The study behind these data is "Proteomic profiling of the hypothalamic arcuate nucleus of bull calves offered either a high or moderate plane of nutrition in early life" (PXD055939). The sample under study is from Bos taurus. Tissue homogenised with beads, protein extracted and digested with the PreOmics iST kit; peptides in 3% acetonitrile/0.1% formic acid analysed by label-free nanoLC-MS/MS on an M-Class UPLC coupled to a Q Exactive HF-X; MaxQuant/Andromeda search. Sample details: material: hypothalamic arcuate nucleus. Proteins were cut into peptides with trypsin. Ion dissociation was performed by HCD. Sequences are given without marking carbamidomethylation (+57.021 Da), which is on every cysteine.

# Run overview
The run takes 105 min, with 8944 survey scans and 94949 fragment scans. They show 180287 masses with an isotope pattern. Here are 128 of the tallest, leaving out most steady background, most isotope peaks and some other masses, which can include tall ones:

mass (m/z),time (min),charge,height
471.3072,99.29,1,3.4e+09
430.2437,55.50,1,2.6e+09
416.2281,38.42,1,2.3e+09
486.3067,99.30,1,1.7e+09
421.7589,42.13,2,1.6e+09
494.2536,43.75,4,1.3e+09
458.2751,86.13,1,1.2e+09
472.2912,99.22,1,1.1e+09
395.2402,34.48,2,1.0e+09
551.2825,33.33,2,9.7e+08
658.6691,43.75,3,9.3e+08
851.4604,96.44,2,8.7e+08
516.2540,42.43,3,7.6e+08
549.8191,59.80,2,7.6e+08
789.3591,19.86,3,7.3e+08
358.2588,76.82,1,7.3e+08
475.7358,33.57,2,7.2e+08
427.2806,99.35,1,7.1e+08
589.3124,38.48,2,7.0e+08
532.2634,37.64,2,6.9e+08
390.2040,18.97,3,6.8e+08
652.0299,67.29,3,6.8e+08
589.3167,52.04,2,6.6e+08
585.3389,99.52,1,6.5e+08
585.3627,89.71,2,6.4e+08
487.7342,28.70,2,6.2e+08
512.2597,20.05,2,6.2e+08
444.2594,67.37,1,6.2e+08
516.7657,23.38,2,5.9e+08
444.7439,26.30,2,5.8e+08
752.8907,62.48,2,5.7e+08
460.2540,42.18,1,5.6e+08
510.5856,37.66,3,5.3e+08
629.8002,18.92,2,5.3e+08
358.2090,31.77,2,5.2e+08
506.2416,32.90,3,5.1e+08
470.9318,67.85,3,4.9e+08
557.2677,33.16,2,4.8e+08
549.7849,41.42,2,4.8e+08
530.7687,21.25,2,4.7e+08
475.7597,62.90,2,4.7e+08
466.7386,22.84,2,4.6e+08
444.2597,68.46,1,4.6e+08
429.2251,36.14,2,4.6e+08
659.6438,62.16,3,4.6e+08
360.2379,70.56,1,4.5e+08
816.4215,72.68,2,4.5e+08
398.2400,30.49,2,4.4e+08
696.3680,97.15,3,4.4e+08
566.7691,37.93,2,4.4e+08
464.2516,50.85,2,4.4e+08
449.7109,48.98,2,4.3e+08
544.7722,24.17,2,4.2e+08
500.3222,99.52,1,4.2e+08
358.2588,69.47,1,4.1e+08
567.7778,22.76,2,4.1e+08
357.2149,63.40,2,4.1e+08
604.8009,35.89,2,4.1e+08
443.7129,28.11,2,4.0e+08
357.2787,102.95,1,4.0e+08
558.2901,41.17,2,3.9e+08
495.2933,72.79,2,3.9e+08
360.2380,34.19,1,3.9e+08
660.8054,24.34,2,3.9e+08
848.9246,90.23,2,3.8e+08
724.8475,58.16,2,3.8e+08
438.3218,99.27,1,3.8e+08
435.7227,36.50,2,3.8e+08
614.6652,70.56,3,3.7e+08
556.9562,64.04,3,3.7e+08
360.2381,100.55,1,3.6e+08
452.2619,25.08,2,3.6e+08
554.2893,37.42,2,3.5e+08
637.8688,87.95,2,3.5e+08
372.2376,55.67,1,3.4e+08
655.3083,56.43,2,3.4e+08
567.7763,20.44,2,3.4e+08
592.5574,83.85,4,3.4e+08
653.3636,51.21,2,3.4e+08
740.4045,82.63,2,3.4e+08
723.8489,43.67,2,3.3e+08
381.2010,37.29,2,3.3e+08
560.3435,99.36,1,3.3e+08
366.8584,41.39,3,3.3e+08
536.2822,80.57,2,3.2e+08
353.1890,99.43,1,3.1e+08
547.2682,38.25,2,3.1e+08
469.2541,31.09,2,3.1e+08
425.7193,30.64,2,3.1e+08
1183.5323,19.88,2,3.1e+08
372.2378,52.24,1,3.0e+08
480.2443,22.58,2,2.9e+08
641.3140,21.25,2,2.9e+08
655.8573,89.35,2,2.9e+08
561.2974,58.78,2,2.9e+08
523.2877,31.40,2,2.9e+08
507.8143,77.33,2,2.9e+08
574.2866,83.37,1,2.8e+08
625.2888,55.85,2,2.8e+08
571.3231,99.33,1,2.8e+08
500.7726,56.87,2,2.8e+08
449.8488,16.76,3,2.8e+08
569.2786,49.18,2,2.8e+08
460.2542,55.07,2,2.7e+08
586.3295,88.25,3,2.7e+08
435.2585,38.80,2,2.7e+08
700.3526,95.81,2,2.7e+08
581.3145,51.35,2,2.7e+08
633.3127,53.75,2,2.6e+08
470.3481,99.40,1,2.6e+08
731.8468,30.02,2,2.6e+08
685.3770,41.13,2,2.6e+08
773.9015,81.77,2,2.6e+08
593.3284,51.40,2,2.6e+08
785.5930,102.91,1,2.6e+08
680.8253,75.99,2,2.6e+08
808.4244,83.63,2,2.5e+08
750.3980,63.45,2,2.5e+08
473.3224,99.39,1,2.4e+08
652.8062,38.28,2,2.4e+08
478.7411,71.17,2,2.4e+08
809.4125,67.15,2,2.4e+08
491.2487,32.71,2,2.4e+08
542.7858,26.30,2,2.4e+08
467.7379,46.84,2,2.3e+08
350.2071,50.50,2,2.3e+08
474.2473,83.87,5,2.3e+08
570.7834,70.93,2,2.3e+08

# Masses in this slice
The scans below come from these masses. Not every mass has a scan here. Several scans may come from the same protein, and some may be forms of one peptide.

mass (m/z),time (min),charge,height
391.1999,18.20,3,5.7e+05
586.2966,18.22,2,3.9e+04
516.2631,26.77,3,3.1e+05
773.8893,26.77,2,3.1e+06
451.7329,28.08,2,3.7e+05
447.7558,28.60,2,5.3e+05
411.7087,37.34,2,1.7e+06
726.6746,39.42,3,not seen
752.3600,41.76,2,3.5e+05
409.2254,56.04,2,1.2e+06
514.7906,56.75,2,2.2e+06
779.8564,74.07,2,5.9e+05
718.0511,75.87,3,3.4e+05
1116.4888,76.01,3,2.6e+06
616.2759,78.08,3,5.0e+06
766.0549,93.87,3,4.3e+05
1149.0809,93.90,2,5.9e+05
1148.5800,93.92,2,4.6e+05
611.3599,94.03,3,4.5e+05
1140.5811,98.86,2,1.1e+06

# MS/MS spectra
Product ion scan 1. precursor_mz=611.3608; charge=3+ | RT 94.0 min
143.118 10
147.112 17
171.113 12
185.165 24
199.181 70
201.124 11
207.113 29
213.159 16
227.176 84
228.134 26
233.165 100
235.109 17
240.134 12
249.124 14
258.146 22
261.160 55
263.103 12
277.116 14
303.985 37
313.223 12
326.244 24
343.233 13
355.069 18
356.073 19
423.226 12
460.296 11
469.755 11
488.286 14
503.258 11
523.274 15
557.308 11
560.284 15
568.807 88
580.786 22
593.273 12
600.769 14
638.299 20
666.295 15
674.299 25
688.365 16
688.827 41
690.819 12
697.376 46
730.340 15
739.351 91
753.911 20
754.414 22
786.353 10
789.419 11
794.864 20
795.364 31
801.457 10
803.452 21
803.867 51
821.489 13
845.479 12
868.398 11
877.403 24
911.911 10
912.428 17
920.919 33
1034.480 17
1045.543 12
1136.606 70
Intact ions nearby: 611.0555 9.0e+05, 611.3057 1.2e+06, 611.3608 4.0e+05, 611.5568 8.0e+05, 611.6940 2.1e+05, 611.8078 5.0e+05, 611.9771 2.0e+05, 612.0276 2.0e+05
Labelled peaks:
  688.365 y6
  469.755 y8^2 +HL
  1136.606 y10 +PT
  568.807 y10^2
  697.376 y13^2 +SGI
  753.911 y14^2 +I
  803.452 y15^2 +V
  227.176 b2 +LL
  326.244 b3 +V
  199.181 a2
  240.134 internal ISG-H2O
  258.146 internal ISG
  754.414 y14^2+i
Ranked matches:
- LLVISGIPTHLDEGIVR, fairly high

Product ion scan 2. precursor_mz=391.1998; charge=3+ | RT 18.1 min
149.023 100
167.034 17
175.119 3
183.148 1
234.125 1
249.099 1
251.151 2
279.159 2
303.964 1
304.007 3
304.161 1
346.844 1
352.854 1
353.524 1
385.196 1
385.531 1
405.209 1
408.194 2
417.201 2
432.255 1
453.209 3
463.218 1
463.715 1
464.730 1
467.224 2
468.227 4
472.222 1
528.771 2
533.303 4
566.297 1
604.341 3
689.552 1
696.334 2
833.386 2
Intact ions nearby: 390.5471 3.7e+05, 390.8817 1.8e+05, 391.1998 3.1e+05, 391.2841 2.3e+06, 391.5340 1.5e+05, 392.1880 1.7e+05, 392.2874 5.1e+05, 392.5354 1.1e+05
Labelled peaks:
  175.119 y1 +R
  304.161 y2 +E
  467.224 y3 +Y
  696.334 y5 +TQ
  833.386 y6 +H
  417.201 y6^2
  408.194 y6-H2O^2
  472.222 y7-H2O^2
  528.771 y8-H2O^2
  183.148 a2
  385.196 prec-H2O^3
  385.531 prec-NH3^3
Ranked matches:
- PLQHTQYER, fairly high

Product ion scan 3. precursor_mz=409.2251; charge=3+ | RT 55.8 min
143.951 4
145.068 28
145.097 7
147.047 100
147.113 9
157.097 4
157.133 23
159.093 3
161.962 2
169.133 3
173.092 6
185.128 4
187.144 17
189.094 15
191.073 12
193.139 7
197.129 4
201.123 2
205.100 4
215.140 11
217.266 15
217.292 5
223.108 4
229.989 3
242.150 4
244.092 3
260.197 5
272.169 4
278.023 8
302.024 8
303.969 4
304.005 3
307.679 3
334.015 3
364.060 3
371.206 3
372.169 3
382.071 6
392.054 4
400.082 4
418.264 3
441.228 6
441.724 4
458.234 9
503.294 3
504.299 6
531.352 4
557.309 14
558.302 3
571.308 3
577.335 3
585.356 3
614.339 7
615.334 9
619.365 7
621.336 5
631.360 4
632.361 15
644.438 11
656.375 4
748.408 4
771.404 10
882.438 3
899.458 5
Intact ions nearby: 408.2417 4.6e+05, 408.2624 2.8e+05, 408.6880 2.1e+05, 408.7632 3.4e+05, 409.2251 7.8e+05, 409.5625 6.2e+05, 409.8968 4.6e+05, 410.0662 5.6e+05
Labelled peaks: no assignments
Ranked matches: not identified

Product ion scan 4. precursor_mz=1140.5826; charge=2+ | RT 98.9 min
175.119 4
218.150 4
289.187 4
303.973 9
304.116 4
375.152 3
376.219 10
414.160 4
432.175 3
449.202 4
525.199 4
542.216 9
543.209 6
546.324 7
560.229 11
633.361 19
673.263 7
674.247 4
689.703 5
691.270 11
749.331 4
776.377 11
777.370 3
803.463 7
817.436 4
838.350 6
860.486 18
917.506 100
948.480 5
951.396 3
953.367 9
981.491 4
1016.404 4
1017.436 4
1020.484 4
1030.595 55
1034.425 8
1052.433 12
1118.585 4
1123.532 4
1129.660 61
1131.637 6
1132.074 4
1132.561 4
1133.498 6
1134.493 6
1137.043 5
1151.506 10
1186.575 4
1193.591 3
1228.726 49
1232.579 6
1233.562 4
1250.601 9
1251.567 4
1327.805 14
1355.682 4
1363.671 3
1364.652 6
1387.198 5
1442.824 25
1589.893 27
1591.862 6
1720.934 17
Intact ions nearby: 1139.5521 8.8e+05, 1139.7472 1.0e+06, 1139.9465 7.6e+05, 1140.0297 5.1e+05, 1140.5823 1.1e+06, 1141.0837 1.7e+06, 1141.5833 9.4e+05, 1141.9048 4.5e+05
Labelled peaks:
  218.150 y2 +AK
  289.187 y3 +A
  376.219 y4 +S
  546.324 y6 +GL
  633.361 y7 +S
  803.463 y9 +GI
  860.486 y10 +G
  917.506 y11 +G
  1030.595 y12 +I
  1129.660 y13 +V
  1228.726 y14 +V
  1327.805 y15 +V
  1442.824 y16 +D
  1589.893 y17 +F
  1720.934 y18 +M
  304.116 b3 +TSD
  375.152 b4 +A
  432.175 b5 +G
  560.229 b6 +Q
  691.270 b7 +M
  838.350 b8 +F
  953.367 b9 +D
  1052.433 b10 +V
  1151.506 b11 +V
  1363.671 b13 +VI
  414.160 b5-H2O
  542.216 b6-H2O
  543.209 b6-NH3
  673.263 b7-H2O
  674.247 b7-NH3
  1034.425 b10-H2O
  1133.498 b11-H2O
  1134.493 b11-NH3
  1232.579 b12-H2O
  1233.562 b12-NH3
  1132.074 prec-NH3^2
Ranked matches:
- TSDAGQMFDVVVIGGGISGLSAAK, high

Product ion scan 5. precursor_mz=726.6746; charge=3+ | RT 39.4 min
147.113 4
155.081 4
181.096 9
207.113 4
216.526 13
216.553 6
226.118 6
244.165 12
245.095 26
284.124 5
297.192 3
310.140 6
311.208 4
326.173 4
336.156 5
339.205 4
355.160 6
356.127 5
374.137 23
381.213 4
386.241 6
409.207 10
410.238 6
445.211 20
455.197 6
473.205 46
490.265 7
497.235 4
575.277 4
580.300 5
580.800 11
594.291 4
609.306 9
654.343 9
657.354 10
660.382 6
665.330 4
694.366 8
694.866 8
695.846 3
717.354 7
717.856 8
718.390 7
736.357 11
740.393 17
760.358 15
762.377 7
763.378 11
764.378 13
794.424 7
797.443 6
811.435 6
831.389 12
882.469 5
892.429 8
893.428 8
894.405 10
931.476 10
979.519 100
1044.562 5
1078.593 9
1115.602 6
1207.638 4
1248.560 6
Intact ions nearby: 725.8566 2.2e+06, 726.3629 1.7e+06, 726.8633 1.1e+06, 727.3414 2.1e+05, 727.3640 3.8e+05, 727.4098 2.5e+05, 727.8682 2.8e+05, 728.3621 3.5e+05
Labelled peaks:
  575.277 y5
  760.358 y8 +GGA
  831.389 y9 +A
  594.291 y13^2
  155.081 b2 +GP
  894.405 b10
  1248.560 b14
Ranked matches:
- GPGAAGEQPEPGEAVAGGAAEEAR, fairly high
Probably mixed in: M[Oxidation]PEVPAAPAADAAPK (2+), giving y1 147.113, y2 244.165, b2 245.095, b3 374.137, y4 386.241, b4 473.205, y8 740.393, y9 811.435, y10 882.469, y11 979.519, y12 1078.593, y13 1207.638

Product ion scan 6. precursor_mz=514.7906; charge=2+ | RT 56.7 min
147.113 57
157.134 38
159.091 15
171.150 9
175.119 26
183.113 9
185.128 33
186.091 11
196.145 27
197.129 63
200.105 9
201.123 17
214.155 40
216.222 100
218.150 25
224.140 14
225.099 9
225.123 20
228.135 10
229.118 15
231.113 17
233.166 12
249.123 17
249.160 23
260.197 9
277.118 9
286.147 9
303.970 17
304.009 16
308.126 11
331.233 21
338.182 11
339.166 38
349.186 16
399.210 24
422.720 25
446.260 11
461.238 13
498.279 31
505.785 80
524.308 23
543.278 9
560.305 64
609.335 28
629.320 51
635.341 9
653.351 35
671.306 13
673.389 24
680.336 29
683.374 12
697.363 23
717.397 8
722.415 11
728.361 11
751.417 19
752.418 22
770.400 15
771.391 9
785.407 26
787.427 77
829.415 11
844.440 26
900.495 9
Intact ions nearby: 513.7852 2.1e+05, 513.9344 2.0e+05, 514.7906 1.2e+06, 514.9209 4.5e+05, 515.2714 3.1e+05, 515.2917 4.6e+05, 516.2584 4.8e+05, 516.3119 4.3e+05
Labelled peaks:
  147.113 y1 +K
  218.150 y2 +A
  331.233 y3 +L
  446.260 y4 +D
  560.305 y5 +N
  673.389 y6 +L
  787.427 y7 +N
  201.123 y2-NH3
  543.278 y5-NH3
  770.400 y7-NH3
  224.140 b2-H2O
  225.123 b2-NH3
  338.182 b3-H2O
  339.166 b3-NH3
  680.336 b6-H2O
  214.155 a2
  505.785 prec-H2O^2
Ranked matches:
- QINLNDLAK, high
Probably mixed in: SGYITIGYR (2+), giving y1 175.119, b3 308.126, y5 609.335, b6 635.341, y6 722.415

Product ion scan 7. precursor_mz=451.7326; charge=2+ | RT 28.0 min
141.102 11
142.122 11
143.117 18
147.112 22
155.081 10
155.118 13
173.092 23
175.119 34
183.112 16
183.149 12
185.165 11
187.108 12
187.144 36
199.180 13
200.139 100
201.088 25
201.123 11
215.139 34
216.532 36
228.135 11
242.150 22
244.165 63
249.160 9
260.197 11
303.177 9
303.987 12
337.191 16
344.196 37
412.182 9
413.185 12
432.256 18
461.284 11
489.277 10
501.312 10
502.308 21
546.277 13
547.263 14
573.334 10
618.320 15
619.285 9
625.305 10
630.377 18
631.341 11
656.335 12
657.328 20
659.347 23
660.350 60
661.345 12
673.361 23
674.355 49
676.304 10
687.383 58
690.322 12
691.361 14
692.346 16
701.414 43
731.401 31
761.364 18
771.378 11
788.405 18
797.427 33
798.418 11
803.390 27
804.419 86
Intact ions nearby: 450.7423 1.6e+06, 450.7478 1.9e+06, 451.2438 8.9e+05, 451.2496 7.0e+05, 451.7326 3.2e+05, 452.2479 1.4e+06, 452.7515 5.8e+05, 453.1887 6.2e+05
Labelled peaks:
  175.119 y1 +R
  502.308 y4 +IVD
  631.341 y5 +E
  803.390 y7 +GD
Ranked matches:
- VGDEIVDR, fairly high

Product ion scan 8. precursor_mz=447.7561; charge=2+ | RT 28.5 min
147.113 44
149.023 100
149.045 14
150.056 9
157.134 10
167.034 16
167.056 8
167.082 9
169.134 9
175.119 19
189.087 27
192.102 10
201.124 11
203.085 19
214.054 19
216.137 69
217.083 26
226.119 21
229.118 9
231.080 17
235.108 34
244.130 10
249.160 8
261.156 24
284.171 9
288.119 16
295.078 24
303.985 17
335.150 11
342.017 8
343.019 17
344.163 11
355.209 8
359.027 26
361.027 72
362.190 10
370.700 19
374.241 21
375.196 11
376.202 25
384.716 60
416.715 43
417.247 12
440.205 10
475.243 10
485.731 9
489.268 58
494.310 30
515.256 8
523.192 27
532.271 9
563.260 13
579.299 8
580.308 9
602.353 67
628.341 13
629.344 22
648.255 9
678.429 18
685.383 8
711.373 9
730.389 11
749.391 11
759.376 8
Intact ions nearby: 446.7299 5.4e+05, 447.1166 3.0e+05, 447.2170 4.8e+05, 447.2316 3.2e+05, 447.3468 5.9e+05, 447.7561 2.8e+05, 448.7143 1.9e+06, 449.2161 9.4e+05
Labelled peaks:
  147.113 y1 +K
  284.171 y2 +H
  494.310 y4 +PL
  678.429 y6 +AL
  217.083 b2 +SE
  288.119 b3 +A
  730.389 b7-H2O
  189.087 a2
Ranked matches:
- SEALPLHK, fairly high
Probably mixed in: M[Oxidation]M[Oxidation]LDLNK (2+), giving y2 261.156, b2 295.078, y3 374.241, y4 489.268, b4 523.192, y5 602.353, y6 749.391

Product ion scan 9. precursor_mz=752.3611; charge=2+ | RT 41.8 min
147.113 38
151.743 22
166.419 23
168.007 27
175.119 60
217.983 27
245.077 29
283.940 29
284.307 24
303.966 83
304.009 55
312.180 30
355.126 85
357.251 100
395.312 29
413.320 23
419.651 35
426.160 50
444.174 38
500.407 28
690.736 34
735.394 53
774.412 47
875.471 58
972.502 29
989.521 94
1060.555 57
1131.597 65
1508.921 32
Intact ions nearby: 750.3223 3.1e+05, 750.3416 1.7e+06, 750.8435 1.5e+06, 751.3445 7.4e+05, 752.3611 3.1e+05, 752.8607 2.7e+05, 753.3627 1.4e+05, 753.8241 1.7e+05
Labelled peaks:
  147.113 y1 +K
  357.251 y3 +PL
  774.412 y7
  875.471 y8 +T
  989.521 y9 +N
  1060.555 y10 +A
  1131.597 y11 +A
  245.077 b2 +ED
  444.174 b4 +QA
  355.126 b3-H2O
  426.160 b4-H2O
Ranked matches:
- EDQAANTSCGLPLK, high

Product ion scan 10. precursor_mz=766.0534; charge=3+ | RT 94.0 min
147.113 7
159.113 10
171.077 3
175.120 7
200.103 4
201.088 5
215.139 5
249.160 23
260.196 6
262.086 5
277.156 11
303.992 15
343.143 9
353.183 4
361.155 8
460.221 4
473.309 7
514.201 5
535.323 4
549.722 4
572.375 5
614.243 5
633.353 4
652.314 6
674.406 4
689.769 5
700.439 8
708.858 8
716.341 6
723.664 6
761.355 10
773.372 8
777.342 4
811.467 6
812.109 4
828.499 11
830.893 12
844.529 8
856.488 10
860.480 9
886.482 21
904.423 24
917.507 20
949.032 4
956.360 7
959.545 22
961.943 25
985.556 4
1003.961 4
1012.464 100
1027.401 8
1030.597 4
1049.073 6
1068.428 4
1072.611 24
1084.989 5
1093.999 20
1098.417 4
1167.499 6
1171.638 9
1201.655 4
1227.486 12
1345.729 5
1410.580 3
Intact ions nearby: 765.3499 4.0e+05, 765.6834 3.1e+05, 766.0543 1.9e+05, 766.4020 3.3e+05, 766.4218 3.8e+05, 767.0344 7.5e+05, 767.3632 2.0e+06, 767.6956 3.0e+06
Relative to scan 4, this peptide measures about 15.99 Da heavier. Shared peaks include scan 4's y7, y10, y11 and y12. Shifted by that mass: scan 4's b10 to 1068.428, b11 to 1167.499.
Labelled peaks:
  147.113 y1 +K
  633.353 y7
  860.480 y10 +GGI
  917.507 y11 +G
  1030.597 y12 +I
  1068.428 b10
  1167.499 b11 +V
  171.077 b2-H2O
Ranked matches:
- TSDAGQM[Oxidation]FDVVVIGGGISGLSAAK, fairly high

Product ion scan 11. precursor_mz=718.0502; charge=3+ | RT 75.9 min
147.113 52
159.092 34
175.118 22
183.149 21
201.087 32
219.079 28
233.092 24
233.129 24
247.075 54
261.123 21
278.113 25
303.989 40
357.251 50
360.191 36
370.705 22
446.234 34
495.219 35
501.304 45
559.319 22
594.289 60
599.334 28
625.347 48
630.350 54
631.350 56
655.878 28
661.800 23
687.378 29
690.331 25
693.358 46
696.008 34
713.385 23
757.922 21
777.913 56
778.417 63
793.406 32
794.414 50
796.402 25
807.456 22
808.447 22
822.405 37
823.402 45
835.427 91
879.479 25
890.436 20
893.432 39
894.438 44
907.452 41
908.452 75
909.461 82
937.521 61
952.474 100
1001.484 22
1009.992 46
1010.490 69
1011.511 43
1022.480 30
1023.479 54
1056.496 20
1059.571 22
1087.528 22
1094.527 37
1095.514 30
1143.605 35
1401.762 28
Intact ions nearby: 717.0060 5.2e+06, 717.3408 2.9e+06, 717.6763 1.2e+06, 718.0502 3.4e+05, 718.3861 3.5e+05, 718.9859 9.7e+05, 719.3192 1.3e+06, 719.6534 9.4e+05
Labelled peaks: no assignments
Ranked matches: unknown

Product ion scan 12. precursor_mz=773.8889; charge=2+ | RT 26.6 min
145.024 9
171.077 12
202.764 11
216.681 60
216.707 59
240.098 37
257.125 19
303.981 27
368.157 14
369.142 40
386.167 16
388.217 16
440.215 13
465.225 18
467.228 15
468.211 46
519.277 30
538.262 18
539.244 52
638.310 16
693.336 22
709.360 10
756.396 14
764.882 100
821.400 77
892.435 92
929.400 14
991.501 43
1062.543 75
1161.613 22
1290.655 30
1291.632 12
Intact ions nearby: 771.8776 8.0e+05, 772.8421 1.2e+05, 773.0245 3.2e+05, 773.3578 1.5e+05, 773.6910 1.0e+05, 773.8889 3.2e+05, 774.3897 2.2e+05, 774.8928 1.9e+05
Labelled peaks:
  519.277 y5
  693.336 y7 +SS
  821.400 y9 +GA
  892.435 y10 +A
  991.501 y11 +V
  1062.543 y12 +A
  1161.613 y13 +V
  1290.655 y14 +E
  257.125 b2 +QQ
  386.167 b3 +E
  240.098 b2-NH3
  368.157 b3-H2O
  369.142 b3-NH3
  467.228 b4-H2O
  468.211 b4-NH3
  538.262 b5-H2O
  539.244 b5-NH3
  638.310 b6-NH3
  764.882 prec-H2O^2
Ranked matches:
- QQEVAVAGASSPTSSK, high

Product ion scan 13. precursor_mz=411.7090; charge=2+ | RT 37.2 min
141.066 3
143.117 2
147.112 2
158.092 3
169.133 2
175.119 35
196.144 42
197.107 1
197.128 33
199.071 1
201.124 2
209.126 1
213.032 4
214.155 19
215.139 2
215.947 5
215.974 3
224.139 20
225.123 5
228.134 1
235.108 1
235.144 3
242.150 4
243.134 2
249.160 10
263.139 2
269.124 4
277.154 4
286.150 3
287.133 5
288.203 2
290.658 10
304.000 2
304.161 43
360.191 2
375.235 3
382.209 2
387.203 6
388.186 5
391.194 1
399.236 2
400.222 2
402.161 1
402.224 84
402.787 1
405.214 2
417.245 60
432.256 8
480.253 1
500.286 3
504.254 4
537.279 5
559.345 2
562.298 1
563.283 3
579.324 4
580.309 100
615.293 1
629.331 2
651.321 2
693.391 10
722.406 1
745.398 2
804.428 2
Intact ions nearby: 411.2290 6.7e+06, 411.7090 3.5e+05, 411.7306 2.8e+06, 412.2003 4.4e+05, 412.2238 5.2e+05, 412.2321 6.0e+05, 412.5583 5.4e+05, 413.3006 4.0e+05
Labelled peaks: no assignments
Ranked matches: unassigned

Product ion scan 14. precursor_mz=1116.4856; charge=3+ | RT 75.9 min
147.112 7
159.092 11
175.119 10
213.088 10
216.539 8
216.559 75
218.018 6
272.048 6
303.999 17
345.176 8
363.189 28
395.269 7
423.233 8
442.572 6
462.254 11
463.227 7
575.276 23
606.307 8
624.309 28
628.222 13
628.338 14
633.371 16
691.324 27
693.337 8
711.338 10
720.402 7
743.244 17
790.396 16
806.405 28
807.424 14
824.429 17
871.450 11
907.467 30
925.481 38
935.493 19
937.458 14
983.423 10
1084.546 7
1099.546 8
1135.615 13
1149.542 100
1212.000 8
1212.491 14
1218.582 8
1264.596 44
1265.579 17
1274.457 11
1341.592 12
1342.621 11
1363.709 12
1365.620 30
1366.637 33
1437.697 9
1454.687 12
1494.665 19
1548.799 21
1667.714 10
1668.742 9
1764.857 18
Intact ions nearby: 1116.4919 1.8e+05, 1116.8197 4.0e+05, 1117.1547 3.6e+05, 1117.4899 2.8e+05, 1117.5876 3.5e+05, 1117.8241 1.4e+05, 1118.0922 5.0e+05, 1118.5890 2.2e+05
Labelled peaks:
  147.112 y1 +K
  363.189 y3 +SE
  462.254 y4 +V
  691.324 y6 +ND
  790.396 y7 +V
  937.458 y8 +F
  1149.542 y10 +PD
  575.276 y10^2
  1365.620 y12 +TD
  1494.665 y13 +E
  1212.000 y22^2
  624.309 b7
  711.338 b8 +S
  824.429 b9 +I
  925.481 b10 +T
  1366.637 b15
  1667.714 b18 +ADD
  345.176 y3-H2O
  606.307 b7-H2O
  693.337 b8-H2O
  806.405 b9-H2O
  907.467 b10-H2O
  213.088 internal PD
  159.092 imm W
Ranked matches:
- ASAGHTVSITPDDGGADDWETDPDFVNDVSEK, fairly high

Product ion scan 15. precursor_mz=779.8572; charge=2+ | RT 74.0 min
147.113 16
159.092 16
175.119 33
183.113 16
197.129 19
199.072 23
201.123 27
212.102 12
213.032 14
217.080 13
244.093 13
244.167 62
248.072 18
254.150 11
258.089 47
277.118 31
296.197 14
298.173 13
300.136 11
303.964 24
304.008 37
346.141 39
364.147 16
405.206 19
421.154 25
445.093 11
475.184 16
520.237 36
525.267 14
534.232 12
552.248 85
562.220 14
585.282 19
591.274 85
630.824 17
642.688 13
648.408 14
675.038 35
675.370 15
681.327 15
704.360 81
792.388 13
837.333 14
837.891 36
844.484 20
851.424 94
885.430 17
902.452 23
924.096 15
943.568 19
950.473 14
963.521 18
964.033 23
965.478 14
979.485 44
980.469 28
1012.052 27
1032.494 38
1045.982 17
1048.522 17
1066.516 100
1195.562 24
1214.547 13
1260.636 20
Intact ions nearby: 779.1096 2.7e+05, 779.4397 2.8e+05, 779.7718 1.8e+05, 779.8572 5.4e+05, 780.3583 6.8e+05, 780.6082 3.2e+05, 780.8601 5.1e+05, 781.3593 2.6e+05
Labelled peaks:
  175.119 y1 +R
  405.206 y3 +TE
  520.237 y4 +D
  591.274 y5 +A
  704.360 y6 +L
  851.424 y7 +F
  979.485 y8 +Q
  1066.516 y9 +S
  1195.562 y10 +E
  217.080 b2 +ES
  364.147 b3 +F
  199.072 b2-H2O
  346.141 b3-H2O
  475.184 b4-H2O
  562.220 b5-H2O
  837.333 b7-H2O
Ranked matches:
- ESFESQFLADTER, high

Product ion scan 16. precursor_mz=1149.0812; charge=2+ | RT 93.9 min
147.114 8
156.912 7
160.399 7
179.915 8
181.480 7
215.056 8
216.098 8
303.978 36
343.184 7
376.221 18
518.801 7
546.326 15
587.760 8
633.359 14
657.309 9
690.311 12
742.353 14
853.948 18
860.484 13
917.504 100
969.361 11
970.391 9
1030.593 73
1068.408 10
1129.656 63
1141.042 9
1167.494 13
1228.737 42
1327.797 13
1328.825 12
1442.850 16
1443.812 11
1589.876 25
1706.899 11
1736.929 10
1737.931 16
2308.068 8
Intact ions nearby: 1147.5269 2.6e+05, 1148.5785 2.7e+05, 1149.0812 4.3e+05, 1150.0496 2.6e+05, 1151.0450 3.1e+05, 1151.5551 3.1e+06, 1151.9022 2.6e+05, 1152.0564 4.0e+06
Labelled peaks:
  147.114 y1 +K
  376.221 y4 +SAA
  546.326 y6 +GL
  633.359 y7 +S
  860.484 y10 +GGI
  917.504 y11 +G
  1030.593 y12 +I
  1129.656 y13 +V
  1228.737 y14 +V
  1327.797 y15 +V
  1442.850 y16 +D
  1589.876 y17 +F
  1736.929 y18 +M[Oxidation]
  969.361 b9
  1167.494 b11 +VV
  1737.931 y18+i
Ranked matches:
- TSDAGQM[Oxidation]FDVVVIGGGISGLSAAK with an M+1 precursor, high

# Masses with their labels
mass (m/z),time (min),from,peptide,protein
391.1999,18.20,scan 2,PLQHTQYER,DDOST
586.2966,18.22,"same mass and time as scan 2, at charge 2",PLQHTQYER,DDOST
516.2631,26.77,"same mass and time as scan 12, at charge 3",QQEVAVAGASSPTSSK,ACBD3
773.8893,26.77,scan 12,QQEVAVAGASSPTSSK,ACBD3
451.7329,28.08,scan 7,VGDEIVDR,PLD2
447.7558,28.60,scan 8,SEALPLHK,HECTD4
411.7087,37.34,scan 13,unassigned,-
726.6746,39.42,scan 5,GPGAAGEQPEPGEAVAGGAAEEAR,ACBD3
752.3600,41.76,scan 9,EDQAANTSCGLPLK,HECTD4
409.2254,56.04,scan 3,unassigned,-
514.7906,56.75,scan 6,QINLNDLAK,PRORSD1
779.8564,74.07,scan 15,ESFESQFLADTER,CUL1
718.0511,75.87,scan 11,unassigned,-
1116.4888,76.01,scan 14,ASAGHTVSITPDDGGADDWETDPDFVNDVSEK,CTTN
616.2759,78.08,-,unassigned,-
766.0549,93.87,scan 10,TSDAGQM[Oxidation]FDVVVIGGGISGLSAAK,MAOA
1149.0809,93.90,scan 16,TSDAGQM[Oxidation]FDVVVIGGGISGLSAAK with an M+1 precursor,MAOA
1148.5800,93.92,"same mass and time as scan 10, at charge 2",TSDAGQM[Oxidation]FDVVVIGGGISGLSAAK,MAOA
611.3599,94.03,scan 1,LLVISGIPTHLDEGIVR,HECTD4
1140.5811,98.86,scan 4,TSDAGQMFDVVVIGGGISGLSAAK,MAOA

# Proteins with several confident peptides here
- Scans 1, 8 and 9: 3 peptides of HECT domain E3 ubiquitin protein ligase 4 (HECTD4, A0A3Q1MH11). These scans cover residues 506-519, 2236-2243 and 3407-3423 of its 4427 residues.
- Scans 5 and 12: 2 peptides of Golgi resident protein GCP60 (ACBD3, F1MRE5). These scans cover residues 50-73 and 307-322 of its 528 residues.